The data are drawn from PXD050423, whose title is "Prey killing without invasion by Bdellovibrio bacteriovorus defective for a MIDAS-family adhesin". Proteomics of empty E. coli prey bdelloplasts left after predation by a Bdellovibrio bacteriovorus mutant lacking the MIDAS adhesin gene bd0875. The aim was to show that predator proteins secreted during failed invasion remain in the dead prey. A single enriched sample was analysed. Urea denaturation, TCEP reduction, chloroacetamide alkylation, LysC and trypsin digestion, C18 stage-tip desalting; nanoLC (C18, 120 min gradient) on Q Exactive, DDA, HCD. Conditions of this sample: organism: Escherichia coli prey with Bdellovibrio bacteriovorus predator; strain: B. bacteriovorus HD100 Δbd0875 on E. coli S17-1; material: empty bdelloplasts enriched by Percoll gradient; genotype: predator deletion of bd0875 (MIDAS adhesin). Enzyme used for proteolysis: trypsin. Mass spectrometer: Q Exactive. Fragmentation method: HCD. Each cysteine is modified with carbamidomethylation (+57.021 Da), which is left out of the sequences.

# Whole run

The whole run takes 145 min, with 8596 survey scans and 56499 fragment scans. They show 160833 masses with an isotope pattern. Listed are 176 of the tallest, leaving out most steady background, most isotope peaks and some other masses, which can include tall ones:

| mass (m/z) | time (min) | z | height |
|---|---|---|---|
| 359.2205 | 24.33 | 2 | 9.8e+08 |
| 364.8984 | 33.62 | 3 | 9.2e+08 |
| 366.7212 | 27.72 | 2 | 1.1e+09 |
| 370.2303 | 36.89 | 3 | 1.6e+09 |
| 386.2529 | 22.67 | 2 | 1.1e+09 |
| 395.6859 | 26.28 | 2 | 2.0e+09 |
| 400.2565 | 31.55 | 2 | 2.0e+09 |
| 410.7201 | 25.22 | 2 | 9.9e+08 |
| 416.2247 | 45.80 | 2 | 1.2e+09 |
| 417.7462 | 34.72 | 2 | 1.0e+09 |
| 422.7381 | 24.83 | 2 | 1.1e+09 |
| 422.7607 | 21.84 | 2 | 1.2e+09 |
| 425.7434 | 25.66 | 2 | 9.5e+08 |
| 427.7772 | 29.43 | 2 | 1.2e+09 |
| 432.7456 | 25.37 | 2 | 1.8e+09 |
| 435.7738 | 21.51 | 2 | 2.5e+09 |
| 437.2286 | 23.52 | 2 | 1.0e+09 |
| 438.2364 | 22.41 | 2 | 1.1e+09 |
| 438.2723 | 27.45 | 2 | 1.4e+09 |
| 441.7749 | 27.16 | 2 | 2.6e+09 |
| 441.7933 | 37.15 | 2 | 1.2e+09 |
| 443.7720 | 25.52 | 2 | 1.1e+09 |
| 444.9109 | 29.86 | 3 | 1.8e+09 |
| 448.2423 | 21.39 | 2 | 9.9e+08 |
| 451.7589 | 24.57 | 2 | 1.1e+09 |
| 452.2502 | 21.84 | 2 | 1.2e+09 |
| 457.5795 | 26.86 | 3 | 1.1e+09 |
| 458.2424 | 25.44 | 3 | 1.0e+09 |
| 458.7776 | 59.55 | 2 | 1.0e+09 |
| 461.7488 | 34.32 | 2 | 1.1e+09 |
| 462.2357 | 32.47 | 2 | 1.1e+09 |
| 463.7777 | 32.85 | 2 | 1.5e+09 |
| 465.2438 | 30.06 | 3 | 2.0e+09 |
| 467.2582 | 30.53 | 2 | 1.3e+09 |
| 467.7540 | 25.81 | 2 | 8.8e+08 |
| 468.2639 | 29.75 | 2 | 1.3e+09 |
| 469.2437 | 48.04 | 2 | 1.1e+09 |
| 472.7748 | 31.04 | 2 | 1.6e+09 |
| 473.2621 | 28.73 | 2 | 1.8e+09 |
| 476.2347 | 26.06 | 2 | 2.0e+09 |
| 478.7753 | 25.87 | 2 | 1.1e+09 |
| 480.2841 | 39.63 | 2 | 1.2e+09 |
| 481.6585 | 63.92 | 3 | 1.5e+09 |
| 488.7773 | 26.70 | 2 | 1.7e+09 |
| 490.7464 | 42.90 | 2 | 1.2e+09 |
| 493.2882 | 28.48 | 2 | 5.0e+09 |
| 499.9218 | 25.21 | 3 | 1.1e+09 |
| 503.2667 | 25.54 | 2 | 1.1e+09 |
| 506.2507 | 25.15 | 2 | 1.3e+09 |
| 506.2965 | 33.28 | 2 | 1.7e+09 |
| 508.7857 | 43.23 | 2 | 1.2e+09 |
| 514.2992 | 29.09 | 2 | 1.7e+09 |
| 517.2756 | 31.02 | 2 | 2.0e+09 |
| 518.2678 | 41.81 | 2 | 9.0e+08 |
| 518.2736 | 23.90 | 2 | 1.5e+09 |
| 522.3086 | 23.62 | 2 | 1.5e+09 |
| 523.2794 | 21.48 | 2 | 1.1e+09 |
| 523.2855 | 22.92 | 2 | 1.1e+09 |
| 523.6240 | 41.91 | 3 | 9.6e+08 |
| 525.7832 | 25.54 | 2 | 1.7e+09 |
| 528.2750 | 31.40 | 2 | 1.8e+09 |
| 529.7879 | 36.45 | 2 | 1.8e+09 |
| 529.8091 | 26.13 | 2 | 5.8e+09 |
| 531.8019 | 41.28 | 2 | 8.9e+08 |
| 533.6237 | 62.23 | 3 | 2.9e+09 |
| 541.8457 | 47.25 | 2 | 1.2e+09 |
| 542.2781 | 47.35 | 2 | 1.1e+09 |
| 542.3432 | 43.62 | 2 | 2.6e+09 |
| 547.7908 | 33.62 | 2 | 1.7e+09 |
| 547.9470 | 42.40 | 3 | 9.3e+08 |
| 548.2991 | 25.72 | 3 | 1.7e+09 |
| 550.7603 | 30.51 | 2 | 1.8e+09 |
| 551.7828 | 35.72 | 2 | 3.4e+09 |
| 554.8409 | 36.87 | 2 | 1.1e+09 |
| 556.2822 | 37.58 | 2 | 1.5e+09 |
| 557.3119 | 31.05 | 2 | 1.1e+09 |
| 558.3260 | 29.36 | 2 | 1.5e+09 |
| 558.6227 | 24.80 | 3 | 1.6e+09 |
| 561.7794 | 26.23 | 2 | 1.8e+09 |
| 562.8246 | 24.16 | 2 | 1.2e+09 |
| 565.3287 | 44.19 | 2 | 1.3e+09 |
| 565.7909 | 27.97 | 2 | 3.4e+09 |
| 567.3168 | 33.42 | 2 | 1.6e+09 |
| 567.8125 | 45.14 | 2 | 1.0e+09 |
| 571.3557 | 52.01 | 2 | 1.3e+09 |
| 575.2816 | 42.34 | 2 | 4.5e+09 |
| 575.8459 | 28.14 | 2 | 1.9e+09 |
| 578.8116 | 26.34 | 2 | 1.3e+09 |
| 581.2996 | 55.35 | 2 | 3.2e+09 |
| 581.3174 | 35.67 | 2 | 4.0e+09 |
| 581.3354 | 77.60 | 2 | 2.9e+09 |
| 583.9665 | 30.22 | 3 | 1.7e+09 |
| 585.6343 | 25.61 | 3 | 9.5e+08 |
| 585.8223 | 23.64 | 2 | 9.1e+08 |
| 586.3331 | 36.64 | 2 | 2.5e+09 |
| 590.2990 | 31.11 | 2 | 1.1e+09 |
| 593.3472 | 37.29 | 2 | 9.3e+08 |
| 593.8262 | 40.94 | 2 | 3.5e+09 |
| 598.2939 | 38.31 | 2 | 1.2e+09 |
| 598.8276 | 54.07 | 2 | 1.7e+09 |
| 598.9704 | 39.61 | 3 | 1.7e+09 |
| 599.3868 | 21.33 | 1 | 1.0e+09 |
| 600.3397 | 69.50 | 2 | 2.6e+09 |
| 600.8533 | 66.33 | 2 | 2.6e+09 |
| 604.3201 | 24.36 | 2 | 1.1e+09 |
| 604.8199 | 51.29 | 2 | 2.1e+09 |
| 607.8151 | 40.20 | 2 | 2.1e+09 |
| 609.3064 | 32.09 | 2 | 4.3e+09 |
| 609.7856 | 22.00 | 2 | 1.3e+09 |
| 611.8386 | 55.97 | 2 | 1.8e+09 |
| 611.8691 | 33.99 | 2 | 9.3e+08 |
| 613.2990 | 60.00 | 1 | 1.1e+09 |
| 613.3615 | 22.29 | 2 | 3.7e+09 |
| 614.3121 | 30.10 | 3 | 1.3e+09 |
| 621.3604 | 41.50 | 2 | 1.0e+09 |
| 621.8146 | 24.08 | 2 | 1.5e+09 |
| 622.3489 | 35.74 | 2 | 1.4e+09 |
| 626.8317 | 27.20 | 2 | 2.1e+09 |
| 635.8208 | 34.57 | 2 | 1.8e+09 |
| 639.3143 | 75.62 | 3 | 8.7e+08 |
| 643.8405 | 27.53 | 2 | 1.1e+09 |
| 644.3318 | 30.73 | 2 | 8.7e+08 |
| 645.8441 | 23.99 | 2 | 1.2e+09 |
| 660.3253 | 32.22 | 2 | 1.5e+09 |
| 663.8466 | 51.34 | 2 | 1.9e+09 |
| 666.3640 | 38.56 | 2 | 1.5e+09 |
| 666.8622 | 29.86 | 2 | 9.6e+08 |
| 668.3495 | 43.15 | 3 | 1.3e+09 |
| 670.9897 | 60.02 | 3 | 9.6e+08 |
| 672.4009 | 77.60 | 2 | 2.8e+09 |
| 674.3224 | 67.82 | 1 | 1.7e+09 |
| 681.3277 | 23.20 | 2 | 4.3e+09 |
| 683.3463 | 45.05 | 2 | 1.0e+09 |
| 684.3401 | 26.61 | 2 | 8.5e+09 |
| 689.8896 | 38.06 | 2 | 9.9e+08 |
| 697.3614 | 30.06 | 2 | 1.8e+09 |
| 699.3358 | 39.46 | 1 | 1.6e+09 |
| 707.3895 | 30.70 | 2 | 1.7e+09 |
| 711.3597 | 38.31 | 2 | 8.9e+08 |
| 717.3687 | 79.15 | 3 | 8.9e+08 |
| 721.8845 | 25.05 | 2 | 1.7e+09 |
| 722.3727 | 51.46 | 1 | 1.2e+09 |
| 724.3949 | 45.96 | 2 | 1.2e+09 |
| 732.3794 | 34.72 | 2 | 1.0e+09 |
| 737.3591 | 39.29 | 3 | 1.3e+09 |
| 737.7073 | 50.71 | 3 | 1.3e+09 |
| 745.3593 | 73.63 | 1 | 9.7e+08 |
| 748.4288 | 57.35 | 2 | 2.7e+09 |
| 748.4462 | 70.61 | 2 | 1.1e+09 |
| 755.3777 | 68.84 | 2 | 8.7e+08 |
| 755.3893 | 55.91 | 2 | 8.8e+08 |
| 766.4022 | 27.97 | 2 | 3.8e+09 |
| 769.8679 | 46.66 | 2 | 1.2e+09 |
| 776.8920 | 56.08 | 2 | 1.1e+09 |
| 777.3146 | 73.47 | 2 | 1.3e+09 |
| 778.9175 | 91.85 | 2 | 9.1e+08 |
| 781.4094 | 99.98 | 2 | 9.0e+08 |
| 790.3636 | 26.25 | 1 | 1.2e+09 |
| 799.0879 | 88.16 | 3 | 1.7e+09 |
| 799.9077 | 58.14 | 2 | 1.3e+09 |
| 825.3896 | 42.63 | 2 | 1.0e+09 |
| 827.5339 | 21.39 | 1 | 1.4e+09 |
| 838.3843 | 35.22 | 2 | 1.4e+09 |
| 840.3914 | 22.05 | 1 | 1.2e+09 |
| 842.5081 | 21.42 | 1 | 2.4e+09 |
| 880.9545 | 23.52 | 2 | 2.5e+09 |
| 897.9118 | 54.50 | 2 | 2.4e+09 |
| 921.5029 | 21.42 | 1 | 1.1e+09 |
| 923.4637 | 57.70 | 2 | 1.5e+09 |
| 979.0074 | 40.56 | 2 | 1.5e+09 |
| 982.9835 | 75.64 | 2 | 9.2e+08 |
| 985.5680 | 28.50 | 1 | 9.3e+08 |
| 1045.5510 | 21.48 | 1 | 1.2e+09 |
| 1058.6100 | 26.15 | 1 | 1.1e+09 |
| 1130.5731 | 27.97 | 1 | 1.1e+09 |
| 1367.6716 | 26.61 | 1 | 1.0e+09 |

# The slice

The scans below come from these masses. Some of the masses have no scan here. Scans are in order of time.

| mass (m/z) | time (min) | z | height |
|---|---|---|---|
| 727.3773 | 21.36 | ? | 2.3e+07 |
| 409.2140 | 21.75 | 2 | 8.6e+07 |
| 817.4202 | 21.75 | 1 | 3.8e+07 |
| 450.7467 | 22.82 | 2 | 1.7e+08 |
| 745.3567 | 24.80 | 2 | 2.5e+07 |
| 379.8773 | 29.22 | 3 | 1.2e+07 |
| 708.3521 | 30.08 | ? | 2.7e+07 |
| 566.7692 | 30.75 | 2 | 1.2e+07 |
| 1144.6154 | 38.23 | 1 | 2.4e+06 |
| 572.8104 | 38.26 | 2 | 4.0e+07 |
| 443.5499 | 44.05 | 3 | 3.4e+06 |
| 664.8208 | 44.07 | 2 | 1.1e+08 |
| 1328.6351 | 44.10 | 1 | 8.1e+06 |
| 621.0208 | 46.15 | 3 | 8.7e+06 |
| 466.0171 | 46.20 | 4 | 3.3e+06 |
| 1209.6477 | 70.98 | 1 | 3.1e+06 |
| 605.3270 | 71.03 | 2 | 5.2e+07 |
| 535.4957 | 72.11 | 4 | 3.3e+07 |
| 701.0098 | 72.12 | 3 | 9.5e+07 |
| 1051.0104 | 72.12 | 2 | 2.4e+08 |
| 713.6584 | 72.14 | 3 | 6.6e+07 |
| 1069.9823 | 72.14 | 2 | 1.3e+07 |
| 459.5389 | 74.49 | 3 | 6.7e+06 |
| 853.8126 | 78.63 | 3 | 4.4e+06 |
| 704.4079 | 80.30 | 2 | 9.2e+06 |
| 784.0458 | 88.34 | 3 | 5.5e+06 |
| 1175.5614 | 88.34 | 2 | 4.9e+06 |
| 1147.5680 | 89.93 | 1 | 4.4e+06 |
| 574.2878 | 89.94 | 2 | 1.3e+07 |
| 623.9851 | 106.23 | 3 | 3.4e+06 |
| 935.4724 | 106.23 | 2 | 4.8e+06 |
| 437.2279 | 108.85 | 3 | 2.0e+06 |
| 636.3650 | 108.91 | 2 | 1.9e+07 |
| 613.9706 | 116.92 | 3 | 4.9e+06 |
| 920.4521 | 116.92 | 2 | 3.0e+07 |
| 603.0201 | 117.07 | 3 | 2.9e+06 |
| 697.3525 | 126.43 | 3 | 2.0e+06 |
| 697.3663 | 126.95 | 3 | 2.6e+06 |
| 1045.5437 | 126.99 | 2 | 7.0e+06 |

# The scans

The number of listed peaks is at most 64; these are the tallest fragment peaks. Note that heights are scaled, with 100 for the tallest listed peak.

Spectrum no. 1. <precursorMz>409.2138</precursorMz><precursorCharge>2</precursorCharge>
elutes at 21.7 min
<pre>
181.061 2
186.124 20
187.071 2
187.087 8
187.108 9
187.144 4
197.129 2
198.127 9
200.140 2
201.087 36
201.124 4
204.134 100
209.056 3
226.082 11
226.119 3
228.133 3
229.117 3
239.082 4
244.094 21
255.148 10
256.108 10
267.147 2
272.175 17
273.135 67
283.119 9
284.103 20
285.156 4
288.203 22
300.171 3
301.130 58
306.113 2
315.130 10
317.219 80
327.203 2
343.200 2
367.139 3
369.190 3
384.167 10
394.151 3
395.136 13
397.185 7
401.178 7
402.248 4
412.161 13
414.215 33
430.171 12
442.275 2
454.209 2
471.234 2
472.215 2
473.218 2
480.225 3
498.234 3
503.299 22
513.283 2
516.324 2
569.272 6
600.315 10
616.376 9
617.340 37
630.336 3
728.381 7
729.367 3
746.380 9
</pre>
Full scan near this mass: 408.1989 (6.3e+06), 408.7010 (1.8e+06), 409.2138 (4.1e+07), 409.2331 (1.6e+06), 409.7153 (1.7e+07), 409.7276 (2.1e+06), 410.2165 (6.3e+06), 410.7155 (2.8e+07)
Top candidate: AENWLGK, probability 99%
Interpreted peaks:
204.13	y2
317.22	y3
503.30	y4
617.34	y5
746.38	y6
201.09	b2
315.13	b3
186.12	y2-H2O
187.11	y2-NH3
600.32	y5-NH3
226.08	int. EN-H2O
244.09	int. EN
272.18	int. WL-CO
273.14	int. NW-CO
300.17	int. WL
301.13	int. NW
412.16	int. ENW-H2O
414.22	int. NWL
430.17	int. ENW
471.23	int. NWLG

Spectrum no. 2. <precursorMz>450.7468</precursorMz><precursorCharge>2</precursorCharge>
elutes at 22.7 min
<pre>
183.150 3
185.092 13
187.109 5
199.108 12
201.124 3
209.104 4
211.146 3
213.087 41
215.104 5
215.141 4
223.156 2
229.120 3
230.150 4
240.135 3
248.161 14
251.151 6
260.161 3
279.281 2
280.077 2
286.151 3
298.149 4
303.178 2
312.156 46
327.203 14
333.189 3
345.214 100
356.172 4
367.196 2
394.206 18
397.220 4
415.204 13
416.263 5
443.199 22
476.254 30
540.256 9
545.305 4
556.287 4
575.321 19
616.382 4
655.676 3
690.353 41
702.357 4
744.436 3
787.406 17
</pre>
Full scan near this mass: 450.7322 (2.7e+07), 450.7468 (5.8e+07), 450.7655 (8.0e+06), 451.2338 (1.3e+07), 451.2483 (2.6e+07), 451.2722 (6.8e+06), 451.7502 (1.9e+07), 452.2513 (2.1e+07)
Top candidate: IPDVMPTK, probability 99%
Interpreted peaks:
248.16	y2
345.21	y3
476.25	y4
575.32	y5
690.35	y6
787.41	y7
394.21	y7(2+)
211.15	b2
556.29	b5
230.15	y2-H2O
327.20	y3-H2O
183.15	a2
185.09	int. PD-CO
187.11	int. DV-CO
199.11	int. PT
213.09	int. PD
215.10	int. DV
312.16	int. PDV
443.20	int. PDVM

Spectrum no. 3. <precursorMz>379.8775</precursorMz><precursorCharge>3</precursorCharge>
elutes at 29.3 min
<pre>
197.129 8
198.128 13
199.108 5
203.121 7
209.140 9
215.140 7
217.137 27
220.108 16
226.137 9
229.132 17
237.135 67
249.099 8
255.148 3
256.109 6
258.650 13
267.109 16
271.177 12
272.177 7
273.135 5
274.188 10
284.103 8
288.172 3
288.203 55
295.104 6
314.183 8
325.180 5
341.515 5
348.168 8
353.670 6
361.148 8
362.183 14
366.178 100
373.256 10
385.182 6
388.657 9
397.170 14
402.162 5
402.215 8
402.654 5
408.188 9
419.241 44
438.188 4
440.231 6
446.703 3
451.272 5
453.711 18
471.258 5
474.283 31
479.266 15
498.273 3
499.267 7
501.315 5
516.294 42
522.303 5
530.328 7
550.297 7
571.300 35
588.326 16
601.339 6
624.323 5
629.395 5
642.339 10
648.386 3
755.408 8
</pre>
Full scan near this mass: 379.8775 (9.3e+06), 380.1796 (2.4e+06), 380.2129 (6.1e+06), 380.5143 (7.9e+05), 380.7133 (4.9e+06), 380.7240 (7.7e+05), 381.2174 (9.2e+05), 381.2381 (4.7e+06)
Top candidate: VHELANWLR, probability 99%
Interpreted peaks:
288.20	y2
474.28	y3
588.33	y4
237.14	b2
366.18	b3
479.27	b4
550.30	b5
271.18	y2-NH3
229.13	y3-NH3(2+)
571.30	y4-NH3
642.34	y5-NH3
348.17	b3-H2O
209.14	a2
522.30	a5
249.10	int. HE-H2O
267.11	int. HE

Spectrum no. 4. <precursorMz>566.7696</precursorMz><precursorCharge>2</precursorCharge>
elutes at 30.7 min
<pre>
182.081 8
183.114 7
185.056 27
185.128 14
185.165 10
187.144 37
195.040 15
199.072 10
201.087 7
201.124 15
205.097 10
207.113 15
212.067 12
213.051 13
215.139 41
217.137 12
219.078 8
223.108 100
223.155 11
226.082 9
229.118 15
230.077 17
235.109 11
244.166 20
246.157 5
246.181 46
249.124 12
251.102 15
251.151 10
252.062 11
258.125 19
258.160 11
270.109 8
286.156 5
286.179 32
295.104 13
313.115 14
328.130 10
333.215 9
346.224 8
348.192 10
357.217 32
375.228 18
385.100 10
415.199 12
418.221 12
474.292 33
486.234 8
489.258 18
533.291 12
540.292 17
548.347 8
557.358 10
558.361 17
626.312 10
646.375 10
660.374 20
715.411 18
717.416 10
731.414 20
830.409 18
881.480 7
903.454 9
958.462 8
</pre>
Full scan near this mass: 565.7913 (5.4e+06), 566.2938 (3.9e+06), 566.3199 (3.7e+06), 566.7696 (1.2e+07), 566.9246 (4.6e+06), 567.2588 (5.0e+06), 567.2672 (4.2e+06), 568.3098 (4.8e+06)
Top candidate: DNGDAWVEVK, probability 99%
Interpreted peaks:
246.18	y2
375.23	y3
474.29	y4
660.37	y5
731.41	y6
903.45	y8
230.08	b2
357.22	y3-H2O
212.07	b2-H2O
213.05	b2-NH3
385.10	b4-NH3
415.20	int. WVE
486.23	int. AWVE

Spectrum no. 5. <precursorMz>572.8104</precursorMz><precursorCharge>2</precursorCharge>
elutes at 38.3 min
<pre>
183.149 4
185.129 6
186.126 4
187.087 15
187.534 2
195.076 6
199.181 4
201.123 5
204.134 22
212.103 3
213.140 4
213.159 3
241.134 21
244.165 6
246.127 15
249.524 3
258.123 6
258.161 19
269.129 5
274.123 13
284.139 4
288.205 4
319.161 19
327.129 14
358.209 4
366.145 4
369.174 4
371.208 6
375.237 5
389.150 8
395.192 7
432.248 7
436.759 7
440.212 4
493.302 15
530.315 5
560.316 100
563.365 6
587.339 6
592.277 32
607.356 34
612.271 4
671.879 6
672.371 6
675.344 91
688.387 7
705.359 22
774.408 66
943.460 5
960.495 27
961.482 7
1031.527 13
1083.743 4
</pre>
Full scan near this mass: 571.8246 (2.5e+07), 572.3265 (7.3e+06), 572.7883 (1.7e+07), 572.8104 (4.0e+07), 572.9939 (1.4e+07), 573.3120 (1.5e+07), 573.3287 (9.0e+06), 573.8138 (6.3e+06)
Top candidate: LAWVDGQSLR, probability 99%
Interpreted peaks:
288.21	y2
375.24	y3
560.32	y5
675.34	y6
774.41	y7
960.50	y8
1031.53	y9
185.13	b2
371.21	b3
358.21	y3-NH3
943.46	y8-NH3
201.12	int. SL
258.12	int. AW

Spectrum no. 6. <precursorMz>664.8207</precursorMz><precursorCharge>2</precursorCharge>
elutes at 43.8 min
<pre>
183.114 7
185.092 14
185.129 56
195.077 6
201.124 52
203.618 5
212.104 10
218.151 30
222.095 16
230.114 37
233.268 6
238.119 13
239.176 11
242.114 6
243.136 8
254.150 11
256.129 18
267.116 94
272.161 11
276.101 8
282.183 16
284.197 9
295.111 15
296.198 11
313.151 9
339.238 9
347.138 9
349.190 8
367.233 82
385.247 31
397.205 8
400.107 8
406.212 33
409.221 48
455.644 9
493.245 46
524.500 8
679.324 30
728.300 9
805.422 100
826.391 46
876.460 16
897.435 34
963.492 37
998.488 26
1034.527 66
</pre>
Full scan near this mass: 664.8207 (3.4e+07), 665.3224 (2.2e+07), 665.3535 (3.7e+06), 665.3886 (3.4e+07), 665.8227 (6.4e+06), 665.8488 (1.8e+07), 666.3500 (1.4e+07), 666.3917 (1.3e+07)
Top candidate: SAATTAFWSGMAK, probability 99%
Interpreted peaks:
218.15	y2
349.19	y3
406.21	y4
493.25	y5
679.32	y6
826.39	y7
897.44	y8
998.49	y9
230.11	b3
201.12	y2-NH3
212.10	b3-H2O
313.15	b4-H2O
276.10	int. SGM
347.14	int. SGMA

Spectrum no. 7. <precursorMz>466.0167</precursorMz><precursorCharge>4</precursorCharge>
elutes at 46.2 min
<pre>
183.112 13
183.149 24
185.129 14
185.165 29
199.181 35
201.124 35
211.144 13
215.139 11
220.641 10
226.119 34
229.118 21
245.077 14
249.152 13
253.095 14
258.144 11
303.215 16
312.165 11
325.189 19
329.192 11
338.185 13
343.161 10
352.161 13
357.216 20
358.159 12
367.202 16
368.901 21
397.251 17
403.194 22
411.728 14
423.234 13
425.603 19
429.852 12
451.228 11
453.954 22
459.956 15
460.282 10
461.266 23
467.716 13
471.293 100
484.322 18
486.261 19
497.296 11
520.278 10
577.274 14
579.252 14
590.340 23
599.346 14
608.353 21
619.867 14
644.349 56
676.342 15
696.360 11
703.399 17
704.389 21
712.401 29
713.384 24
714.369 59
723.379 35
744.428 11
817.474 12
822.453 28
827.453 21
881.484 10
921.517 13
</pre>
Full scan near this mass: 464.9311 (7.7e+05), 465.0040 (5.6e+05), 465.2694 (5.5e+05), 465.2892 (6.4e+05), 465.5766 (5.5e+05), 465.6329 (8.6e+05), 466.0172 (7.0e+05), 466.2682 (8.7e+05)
Top candidate: KLDELDLIVVDHPQVK, probability 99%
Interpreted peaks:
471.29	y4
608.35	y5
723.38	y6
822.45	y7
411.73	y7(2+)
921.52	y8
461.27	y8(2+)
357.22	b3
486.26	b4
599.35	b5
714.37	b6
827.45	b7
696.36	b6-H2O
325.19	int. PQV
352.16	int. VDH
358.16	int. LDE
451.23	int. VVDH

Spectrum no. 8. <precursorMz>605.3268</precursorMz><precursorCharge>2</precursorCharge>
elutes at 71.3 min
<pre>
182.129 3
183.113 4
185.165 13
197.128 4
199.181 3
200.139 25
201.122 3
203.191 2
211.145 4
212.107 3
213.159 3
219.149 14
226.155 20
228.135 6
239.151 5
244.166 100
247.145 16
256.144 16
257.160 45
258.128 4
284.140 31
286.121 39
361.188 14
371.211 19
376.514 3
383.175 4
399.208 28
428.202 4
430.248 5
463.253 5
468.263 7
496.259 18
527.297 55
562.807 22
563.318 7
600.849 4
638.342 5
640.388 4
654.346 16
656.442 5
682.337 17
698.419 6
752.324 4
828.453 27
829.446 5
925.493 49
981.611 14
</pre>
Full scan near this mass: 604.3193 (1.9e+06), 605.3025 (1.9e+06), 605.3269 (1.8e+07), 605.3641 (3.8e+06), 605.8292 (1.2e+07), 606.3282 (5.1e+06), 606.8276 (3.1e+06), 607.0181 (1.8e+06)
Top candidate: GGGIPGMLPWPK, probability 99%
Interpreted peaks:
244.17	y2
430.25	y3
527.30	y4
640.39	y5
828.45	y7
925.49	y8
463.25	y8(2+)
226.16	y2-H2O
228.14	int. GGI
286.12	int. PGM
399.21	int. IPGM
496.26	int. PGMLP
682.34	int. PGMLPW

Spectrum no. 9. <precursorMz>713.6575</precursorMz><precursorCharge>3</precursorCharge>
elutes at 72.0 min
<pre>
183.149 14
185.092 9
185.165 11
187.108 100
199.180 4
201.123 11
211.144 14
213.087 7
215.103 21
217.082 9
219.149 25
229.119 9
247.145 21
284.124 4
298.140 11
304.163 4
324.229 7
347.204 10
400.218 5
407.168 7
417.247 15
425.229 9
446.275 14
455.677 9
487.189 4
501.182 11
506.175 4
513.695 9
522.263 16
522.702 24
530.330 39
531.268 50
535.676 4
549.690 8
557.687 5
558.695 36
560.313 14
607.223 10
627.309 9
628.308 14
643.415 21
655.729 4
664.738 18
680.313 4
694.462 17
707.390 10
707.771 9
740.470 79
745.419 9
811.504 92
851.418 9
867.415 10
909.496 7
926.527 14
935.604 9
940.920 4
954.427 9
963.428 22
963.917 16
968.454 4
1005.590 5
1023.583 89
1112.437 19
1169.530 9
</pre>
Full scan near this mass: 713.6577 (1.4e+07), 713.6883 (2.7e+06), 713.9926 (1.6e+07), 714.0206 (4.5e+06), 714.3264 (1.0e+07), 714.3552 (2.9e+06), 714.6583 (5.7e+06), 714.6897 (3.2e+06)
Top candidate: DVTTGDTLCDPDAPIILER, carrying a calcium ion in place of two protons (+37.947 Da) at an undetermined site, probability 90%
Interpreted peaks:
304.16	y2
417.25	y3
530.33	y4
643.42	y5
740.47	y6
811.50	y7
926.53	y8
1023.58	y9
215.10	b2
400.22	y3-NH3
954.43	y17-NH3(2+)
298.14	b3-H2O
187.11	a2
183.15	int. PI-CO
185.09	int. PD-CO
201.12	int. VT
211.14	int. PI
213.09	int. PD
217.08	int. DT
284.12	int. PDA
324.23	int. PII

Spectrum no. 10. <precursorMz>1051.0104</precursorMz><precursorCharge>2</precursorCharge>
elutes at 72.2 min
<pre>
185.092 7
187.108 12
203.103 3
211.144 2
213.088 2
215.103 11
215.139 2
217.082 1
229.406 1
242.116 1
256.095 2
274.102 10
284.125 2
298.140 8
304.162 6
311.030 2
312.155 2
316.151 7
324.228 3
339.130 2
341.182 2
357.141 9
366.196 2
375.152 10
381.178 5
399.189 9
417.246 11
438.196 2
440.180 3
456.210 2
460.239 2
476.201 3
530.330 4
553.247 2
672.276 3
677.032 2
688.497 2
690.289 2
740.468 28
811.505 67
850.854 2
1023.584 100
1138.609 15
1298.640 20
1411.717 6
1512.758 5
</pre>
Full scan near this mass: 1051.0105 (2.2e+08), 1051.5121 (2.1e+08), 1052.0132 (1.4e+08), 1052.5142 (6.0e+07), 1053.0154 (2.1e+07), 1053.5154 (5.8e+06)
Against scan 9, this peptide measures about 37.94 Da lighter. Shared peaks include scan 9's b2, y2, y3, y4, y6, y7 and y9.
Top candidate: DVTTGDTLCDPDAPIILER, probability 99%
Interpreted peaks:
304.16	y2
417.25	y3
530.33	y4
740.47	y6
811.51	y7
1023.58	y9
1138.61	y10
1298.64	y11
1411.72	y12
1512.76	y13
215.10	b2
316.15	b3
690.29	b7
298.14	b3-H2O
399.19	b4-H2O
456.21	b5-H2O
672.28	b7-H2O
187.11	a2
185.09	int. DP-CO
203.10	int. TT
211.14	int. PI
213.09	int. DP
215.14	int. TL
217.08	int. DT
256.10	int. TGD-H2O
274.10	int. TGD
284.13	int. PDA
324.23	int. PII
375.15	int. TTGD
381.18	int. PDAP

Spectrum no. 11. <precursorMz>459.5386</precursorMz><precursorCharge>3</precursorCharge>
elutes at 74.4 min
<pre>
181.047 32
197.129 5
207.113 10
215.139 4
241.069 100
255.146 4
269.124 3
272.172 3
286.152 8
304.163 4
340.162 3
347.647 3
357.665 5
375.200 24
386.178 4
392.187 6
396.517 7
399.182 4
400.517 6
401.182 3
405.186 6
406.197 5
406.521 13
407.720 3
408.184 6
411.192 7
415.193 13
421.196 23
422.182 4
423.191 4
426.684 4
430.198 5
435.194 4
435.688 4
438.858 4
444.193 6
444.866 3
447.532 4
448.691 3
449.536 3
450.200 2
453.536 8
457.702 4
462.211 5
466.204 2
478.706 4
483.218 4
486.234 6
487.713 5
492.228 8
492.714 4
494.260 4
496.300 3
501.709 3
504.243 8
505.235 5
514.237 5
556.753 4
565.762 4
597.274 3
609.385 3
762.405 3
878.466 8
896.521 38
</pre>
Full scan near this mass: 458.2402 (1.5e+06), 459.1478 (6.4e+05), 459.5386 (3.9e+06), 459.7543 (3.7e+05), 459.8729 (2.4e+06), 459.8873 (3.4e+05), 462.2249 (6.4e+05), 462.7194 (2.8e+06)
Top candidate: DSFLASLTEAER with a calcium ion in place of two protons (+37.947 Da); the site is not settled, probability 35% or something unlisted, probability 65%
Interpreted peaks:
304.16	y2
375.20	y3
422.18	y7(2+)
457.70	y8(2+)
514.24	y9(2+)
392.19	y10(3+)
421.20	y11(3+)
286.15	y2-H2O
448.69	y8-H2O(2+)
505.24	y9-H2O(2+)
453.54	precursor-H2O(3+)

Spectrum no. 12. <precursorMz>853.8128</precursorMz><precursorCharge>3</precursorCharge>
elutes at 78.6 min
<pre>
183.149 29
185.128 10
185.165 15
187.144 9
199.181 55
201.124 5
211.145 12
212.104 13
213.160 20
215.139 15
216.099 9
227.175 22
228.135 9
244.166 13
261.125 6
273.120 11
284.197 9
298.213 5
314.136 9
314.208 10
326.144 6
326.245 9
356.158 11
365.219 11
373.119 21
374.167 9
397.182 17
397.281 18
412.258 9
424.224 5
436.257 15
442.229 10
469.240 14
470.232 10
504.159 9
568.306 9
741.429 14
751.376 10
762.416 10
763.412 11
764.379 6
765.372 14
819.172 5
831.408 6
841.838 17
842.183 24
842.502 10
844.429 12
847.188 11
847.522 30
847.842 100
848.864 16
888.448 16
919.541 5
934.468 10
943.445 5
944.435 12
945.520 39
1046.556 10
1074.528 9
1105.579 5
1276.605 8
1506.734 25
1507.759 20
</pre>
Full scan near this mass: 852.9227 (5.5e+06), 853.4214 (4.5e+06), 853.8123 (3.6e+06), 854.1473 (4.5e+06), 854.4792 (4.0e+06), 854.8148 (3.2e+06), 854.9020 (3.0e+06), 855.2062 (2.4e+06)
Top candidate: LLTGNTIVIKPSEFTPNNAIAFAK, probability 90%
Interpreted peaks:
365.22	y3
436.26	y4
945.52	y9
1046.56	y10
227.18	b2
201.12	y2-NH3
199.18	a2

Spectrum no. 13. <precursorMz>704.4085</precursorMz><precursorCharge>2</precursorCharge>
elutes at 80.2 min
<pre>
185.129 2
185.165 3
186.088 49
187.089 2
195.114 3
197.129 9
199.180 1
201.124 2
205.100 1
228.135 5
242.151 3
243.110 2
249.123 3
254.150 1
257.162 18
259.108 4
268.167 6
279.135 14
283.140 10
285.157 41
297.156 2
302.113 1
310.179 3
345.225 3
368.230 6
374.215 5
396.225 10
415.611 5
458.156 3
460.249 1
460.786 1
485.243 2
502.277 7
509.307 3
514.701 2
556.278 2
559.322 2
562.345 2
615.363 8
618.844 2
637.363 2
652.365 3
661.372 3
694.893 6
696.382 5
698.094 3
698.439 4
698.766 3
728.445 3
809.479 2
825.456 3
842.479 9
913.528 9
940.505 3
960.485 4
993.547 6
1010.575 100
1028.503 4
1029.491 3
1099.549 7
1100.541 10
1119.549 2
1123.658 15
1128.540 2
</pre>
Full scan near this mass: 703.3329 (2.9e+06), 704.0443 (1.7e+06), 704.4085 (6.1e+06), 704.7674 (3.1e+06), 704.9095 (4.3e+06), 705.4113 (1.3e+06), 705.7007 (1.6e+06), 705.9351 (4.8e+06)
Top candidate: [Carbamyl]-AAVLPANLIQAQR, probability 85% or something unlisted, probability 15%
Interpreted peaks:
374.22	y3
502.28	y4
615.36	y5
728.45	y6
842.48	y7
913.53	y8
1010.58	y9
1123.66	y10
186.09	b2
285.16	b3
485.24	y4-NH3
825.46	y7-NH3
993.55	y9-NH3
257.16	a3
228.14	int. NL
242.15	int. IQ
283.14	int. PAN
396.23	int. LPAN
509.31	int. PANLI
187.09	b2 isotope

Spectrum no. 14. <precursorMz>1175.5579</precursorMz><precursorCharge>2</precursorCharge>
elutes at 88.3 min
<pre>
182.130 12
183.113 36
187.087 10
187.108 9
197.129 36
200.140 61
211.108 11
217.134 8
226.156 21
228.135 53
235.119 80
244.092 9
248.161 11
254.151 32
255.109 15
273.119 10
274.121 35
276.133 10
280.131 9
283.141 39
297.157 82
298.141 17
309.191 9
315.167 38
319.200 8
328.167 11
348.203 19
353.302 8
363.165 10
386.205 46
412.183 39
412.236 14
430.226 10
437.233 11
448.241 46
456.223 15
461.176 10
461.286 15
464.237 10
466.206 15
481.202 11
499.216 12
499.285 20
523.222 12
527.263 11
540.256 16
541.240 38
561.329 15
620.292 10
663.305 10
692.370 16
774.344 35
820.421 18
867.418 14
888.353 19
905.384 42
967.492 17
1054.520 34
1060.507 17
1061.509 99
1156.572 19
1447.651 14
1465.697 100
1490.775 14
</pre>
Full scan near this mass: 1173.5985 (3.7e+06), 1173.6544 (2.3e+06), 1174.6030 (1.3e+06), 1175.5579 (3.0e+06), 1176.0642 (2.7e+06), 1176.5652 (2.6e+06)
Top candidate: QVSWGPVMPANESFQMIEATK, probability 90%
Interpreted peaks:
248.16	y2
319.20	y3
448.24	y4
561.33	y5
692.37	y6
820.42	y7
967.49	y8
1054.52	y9
1465.70	y13
228.14	b2
315.17	b3
430.23	y4-H2O
211.11	b2-NH3
297.16	b3-H2O
298.14	b3-NH3
540.26	b5-H2O
541.24	b5-NH3
867.42	b8-H2O
200.14	a2
254.15	int. GPV
283.14	int. PAN
328.17	int. PVM
363.17	int. SFQ
412.18	int. PANE
499.22	int. PANES

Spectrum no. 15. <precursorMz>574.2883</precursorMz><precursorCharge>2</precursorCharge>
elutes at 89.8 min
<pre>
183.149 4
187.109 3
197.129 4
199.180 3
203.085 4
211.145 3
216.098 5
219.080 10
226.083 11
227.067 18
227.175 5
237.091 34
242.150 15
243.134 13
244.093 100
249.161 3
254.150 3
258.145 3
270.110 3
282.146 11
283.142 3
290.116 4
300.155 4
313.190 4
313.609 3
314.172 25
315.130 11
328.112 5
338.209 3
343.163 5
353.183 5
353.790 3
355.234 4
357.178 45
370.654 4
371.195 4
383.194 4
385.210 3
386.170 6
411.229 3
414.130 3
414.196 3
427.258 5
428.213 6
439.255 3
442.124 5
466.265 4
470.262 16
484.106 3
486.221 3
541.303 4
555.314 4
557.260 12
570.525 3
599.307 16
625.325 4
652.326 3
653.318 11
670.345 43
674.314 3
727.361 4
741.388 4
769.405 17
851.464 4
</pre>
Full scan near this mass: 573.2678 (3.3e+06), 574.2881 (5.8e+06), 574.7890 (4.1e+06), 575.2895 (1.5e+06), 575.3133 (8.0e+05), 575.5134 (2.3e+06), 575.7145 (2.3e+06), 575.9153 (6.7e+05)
Top candidate: DQIIEAVAAMS, probability 99%
Interpreted peaks:
237.09	y2
244.09	b2
357.18	b3
470.26	b4
599.31	b5
670.35	b6
769.41	b7
219.08	y2-H2O
290.12	y3-H2O
226.08	b2-H2O
227.07	b2-NH3
652.33	b6-H2O
653.32	b6-NH3
216.10	a2
199.18	int. II-CO
203.09	int. AM
227.18	int. II
242.15	int. QI
243.13	int. IE
282.15	int. EAV-H2O
300.16	int. EAV
313.19	int. AVAA
314.17	int. IEA
355.23	int. QII
371.20	int. EAVA
427.26	int. IIEA

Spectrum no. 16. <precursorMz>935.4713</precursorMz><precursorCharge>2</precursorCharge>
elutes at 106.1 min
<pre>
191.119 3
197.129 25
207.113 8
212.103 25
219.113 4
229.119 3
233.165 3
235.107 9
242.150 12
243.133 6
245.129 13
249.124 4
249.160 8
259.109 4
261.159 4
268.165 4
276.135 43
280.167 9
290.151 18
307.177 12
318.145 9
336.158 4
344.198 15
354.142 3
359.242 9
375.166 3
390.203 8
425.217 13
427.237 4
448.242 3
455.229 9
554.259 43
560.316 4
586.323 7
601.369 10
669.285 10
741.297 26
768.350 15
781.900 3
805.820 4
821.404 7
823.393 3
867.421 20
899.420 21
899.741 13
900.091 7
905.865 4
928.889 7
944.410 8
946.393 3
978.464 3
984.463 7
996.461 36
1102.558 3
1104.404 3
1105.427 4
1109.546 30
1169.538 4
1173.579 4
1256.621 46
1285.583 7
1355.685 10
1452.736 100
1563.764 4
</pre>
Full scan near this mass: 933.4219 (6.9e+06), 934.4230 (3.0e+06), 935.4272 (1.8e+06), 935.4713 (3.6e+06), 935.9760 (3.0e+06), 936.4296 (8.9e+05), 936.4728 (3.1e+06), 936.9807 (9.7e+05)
Top candidate: AAFQPVFLEVVDESYR, probability 99%
Interpreted peaks:
425.22	y3
554.26	y4
669.29	y5
768.35	y6
867.42	y7
996.46	y8
1109.55	y9
1256.62	y10
1355.69	y11
1452.74	y12
290.15	b3
978.46	y8-H2O
1563.76	y13-NH3
781.90	y13-H2O(2+)
191.12	int. AF-CO
197.13	int. PV
219.11	int. AF
229.12	int. EV
233.17	int. FL-CO
243.13	int. LE
261.16	int. FL
276.14	int. FQ
344.20	int. PVF
390.20	int. FLE
586.32	int. PVFLE

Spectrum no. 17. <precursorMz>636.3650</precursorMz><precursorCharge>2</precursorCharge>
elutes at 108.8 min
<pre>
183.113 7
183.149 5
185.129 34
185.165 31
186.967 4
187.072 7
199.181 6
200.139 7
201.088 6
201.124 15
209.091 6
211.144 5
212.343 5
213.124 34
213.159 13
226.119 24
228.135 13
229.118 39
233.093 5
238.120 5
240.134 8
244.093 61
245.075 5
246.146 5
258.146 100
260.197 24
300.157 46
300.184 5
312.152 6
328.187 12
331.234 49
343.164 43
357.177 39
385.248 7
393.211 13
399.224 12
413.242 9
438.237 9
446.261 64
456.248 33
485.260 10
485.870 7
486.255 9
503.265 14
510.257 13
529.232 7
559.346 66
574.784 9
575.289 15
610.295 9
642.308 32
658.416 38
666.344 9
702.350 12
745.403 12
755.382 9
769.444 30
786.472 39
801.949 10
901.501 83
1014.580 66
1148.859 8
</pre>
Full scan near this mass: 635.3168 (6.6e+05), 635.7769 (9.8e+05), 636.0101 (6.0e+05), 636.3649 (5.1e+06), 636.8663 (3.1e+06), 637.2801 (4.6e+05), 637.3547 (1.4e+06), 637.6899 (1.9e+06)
Top candidate: TGVLDQVLDALK, probability 99%
Interpreted peaks:
260.20	y2
331.23	y3
446.26	y4
559.35	y5
658.42	y6
786.47	y7
901.50	y8
1014.58	y9
258.15	b3
486.26	b5
769.44	y7-NH3
240.13	b3-H2O
185.13	int. AL
185.17	int. VL-CO
187.07	int. DA
200.14	int. QV-CO
201.12	int. LD-CO
213.16	int. VL
228.14	int. QV
229.12	int. LD
244.09	int. DQ
300.16	int. LDA
328.19	int. VLD
343.16	int. DQV
357.18	int. LDQ
399.22	int. VLDA
413.24	int. LDAL
456.25	int. VLDQ

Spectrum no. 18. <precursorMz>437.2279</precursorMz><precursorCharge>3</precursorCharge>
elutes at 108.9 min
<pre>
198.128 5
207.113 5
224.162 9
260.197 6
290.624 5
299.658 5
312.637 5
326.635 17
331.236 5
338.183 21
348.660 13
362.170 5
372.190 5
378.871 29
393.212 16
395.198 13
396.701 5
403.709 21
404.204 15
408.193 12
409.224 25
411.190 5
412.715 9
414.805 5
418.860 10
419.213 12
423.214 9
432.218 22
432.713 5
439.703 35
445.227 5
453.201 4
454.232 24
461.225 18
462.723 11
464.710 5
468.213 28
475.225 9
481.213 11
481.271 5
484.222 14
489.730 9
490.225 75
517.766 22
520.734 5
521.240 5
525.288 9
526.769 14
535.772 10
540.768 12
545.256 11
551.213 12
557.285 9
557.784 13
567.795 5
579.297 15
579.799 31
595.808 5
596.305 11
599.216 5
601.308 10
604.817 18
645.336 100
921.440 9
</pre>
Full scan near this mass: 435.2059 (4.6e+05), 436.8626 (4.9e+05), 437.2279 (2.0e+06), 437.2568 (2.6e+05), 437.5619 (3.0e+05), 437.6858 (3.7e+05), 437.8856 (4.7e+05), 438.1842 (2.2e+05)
Top candidate: TGVLDQVLDALK and a calcium ion in place of two protons (+37.947 Da), position not fixed by the fragments, probability 40% or something unlisted, probability 60%
Interpreted peaks:
260.20	y2
331.24	y3
526.77	y9(2+)
604.82	y11(2+)
921.44	y8-H2O
461.23	y8-H2O(2+)
517.77	y9-H2O(2+)
567.80	y10-NH3(2+)
595.81	y11-H2O(2+)
596.31	y11-NH3(2+)

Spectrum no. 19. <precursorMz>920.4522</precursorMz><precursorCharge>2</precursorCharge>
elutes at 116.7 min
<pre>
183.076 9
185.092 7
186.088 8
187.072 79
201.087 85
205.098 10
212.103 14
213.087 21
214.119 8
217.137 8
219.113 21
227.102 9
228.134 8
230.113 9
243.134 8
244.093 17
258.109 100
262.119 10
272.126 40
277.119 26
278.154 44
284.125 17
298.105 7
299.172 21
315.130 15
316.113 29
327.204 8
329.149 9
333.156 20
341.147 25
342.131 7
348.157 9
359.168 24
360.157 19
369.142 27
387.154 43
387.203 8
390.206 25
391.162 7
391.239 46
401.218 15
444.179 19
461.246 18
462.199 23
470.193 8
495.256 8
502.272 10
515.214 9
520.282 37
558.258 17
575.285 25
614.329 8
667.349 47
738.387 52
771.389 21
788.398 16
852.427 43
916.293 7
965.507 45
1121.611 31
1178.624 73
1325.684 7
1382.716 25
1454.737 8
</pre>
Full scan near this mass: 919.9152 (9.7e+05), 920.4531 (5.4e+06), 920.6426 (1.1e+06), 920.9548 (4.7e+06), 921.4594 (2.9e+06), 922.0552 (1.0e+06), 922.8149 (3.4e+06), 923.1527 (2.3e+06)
Top candidate: ADAEAGFGGVLNAFELMK, probability 99%
Interpreted peaks:
278.15	y2
391.24	y3
520.28	y4
667.35	y5
738.39	y6
852.43	y7
965.51	y8
1121.61	y10
1178.62	y11
1325.68	y12
1382.72	y13
187.07	b2
258.11	b3
387.15	b4
515.21	b6
502.27	y4-H2O
369.14	b4-H2O
230.11	a3
183.08	int. AE-H2O
186.09	int. NA
201.09	int. AE
205.10	int. GF
214.12	int. GGV
219.11	int. AF
228.13	int. LN
243.13	int. EL
262.12	int. GFG
272.13	int. AEA
277.12	int. FE
298.11	int. DAE-H2O
299.17	int. LNA
316.11	int. DAE
327.20	int. VLN
329.15	int. AEAG
333.16	int. NAF
348.16	int. AFE
390.21	int. FEL
462.20	int. NAFE

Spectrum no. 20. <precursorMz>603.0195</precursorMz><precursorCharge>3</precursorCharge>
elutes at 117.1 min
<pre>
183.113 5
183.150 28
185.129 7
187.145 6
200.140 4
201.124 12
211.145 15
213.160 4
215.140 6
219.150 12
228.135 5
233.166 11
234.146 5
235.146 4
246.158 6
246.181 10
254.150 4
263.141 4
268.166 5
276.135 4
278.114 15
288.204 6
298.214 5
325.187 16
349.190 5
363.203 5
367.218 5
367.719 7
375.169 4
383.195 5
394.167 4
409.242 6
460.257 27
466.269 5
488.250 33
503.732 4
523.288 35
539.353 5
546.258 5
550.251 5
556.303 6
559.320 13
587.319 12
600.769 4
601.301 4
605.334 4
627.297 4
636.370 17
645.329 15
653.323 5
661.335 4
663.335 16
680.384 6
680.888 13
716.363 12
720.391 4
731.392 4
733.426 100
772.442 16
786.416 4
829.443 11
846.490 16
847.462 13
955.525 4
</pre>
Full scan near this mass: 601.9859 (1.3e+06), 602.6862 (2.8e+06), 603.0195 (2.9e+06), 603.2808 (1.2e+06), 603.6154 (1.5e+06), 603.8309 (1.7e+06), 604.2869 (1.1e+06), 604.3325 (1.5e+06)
Top candidate: LGTEYVIALIPLGGYVK picked at isotope +1, probability 99%
Interpreted peaks:
246.18	y2
409.24	y3
466.27	y4
523.29	y5
636.37	y6
733.43	y7
367.22	y7(2+)
663.34	b6
847.46	b8
254.15	b3-H2O
383.20	b4-H2O
546.26	b5-H2O
645.33	b6-H2O
829.44	b8-H2O
228.14	int. LGG
268.17	int. PLG
278.11	int. GGY
298.21	int. IAL
325.19	int. PLGG
488.25	int. PLGGY
587.32	int. PLGGYV
367.72	y7(2+) isotope

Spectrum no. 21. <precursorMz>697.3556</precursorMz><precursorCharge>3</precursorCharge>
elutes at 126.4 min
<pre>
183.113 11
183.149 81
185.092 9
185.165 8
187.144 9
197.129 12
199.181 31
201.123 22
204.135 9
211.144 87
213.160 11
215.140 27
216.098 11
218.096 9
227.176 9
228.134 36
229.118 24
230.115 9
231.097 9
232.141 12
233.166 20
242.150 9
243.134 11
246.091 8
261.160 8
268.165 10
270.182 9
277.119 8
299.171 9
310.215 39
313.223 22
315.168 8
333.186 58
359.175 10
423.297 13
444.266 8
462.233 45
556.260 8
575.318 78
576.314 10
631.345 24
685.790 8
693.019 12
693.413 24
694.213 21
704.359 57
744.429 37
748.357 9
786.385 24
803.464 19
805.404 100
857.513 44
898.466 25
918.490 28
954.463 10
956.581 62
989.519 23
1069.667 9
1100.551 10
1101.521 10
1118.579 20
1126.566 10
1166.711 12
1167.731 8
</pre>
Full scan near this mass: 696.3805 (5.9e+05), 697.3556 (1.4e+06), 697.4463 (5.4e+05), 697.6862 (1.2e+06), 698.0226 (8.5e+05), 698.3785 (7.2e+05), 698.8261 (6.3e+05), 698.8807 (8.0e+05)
Top candidate: GLGIMGGGSLEEALTELETGR, probability 99%
Interpreted peaks:
232.14	y2
333.19	y3
462.23	y4
575.32	y5
704.36	y6
805.40	y7
918.49	y8
989.52	y9
1118.58	y10
228.13	b3
1101.52	b12
1100.55	y10-H2O
954.46	b11-H2O
246.09	int. MGG
315.17	int. GGSL
359.18	int. GIMG

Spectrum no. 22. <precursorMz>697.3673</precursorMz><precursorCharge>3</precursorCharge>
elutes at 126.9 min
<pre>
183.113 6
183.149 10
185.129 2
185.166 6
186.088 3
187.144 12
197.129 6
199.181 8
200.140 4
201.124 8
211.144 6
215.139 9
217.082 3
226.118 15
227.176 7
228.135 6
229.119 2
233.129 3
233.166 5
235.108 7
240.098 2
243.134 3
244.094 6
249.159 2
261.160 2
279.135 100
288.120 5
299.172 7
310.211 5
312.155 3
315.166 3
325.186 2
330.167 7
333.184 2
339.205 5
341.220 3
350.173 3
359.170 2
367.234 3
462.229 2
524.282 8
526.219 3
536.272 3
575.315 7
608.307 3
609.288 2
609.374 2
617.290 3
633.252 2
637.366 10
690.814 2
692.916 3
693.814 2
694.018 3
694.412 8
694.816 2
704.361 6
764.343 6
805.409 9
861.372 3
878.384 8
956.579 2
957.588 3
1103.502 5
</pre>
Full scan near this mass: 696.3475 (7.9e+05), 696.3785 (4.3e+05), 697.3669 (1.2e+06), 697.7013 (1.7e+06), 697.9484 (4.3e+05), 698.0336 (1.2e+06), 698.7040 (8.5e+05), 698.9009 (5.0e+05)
Top candidate: ITDAYAENPQIANLLLAPY, probability 90%
Interpreted peaks:
279.14	y2
350.17	y3
215.14	b2
330.17	b3
764.34	b7
878.38	b8
1103.50	b10
197.13	b2-H2O
312.16	b3-H2O
617.29	b6-H2O
861.37	b8-NH3
187.14	a2
185.13	int. IA
186.09	int. AN
199.18	int. LL-CO
200.14	int. NL-CO
217.08	int. TD
226.12	int. PQ
227.18	int. LL
228.14	int. NL
235.11	int. AY
244.09	int. EN
288.12	int. TDA
299.17	int. IAN
339.21	int. PQI
341.22	int. NLL
524.28	int. PQIAN
637.37	int. PQIANL

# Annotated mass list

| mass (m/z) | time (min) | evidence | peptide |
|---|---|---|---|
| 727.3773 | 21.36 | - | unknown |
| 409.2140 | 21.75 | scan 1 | AENWLGK |
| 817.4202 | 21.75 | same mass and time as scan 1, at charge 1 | AENWLGK |
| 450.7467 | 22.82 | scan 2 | IPDVMPTK |
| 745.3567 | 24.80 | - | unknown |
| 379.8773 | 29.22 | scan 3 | VHELANWLR |
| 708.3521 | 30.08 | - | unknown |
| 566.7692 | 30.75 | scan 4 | DNGDAWVEVK |
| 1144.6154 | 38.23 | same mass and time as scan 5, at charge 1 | LAWVDGQSLR |
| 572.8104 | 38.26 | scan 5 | LAWVDGQSLR |
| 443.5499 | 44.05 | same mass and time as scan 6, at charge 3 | SAATTAFWSGMAK |
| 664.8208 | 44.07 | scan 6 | SAATTAFWSGMAK |
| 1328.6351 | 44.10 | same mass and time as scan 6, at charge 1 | SAATTAFWSGMAK |
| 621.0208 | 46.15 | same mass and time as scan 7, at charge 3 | KLDELDLIVVDHPQVK |
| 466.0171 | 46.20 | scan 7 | KLDELDLIVVDHPQVK |
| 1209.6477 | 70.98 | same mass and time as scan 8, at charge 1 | GGGIPGMLPWPK |
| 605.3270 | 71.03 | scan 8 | GGGIPGMLPWPK |
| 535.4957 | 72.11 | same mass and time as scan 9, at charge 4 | DVTTGDTLCDPDAPIILER with a calcium ion in place of two protons (+37.947 Da) (unlocalised) |
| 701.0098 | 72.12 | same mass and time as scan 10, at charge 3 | DVTTGDTLCDPDAPIILER |
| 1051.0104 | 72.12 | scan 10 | DVTTGDTLCDPDAPIILER |
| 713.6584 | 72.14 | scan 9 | DVTTGDTLCDPDAPIILER with a calcium ion in place of two protons (+37.947 Da) (unlocalised) |
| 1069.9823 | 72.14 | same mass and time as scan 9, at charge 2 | DVTTGDTLCDPDAPIILER plus a calcium ion in place of two protons (+37.947 Da), site not determined |
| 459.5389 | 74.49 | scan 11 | DSFLASLTEAER with a calcium ion in place of two protons (+37.947 Da); the site is not settled (only a guess) |
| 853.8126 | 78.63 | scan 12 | LLTGNTIVIKPSEFTPNNAIAFAK |
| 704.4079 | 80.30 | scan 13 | [Carbamyl]-AAVLPANLIQAQR |
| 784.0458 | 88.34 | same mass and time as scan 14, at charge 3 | QVSWGPVMPANESFQMIEATK |
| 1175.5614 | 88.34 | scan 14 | QVSWGPVMPANESFQMIEATK |
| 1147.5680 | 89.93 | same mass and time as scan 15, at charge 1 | DQIIEAVAAMS |
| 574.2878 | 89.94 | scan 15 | DQIIEAVAAMS |
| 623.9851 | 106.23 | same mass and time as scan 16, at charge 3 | AAFQPVFLEVVDESYR |
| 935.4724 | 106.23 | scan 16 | AAFQPVFLEVVDESYR |
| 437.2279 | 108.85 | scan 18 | TGVLDQVLDALK plus a calcium ion in place of two protons (+37.947 Da), site not determined (only a guess) |
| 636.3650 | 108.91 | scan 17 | TGVLDQVLDALK |
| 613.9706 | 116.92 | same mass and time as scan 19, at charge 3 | ADAEAGFGGVLNAFELMK |
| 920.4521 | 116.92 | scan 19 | ADAEAGFGGVLNAFELMK |
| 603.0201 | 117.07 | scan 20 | LGTEYVIALIPLGGYVK picked at isotope +1 |
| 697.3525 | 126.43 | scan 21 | GLGIMGGGSLEEALTELETGR |
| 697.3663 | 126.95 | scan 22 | ITDAYAENPQIANLLLAPY |
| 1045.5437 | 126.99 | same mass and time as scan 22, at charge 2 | ITDAYAENPQIANLLLAPY |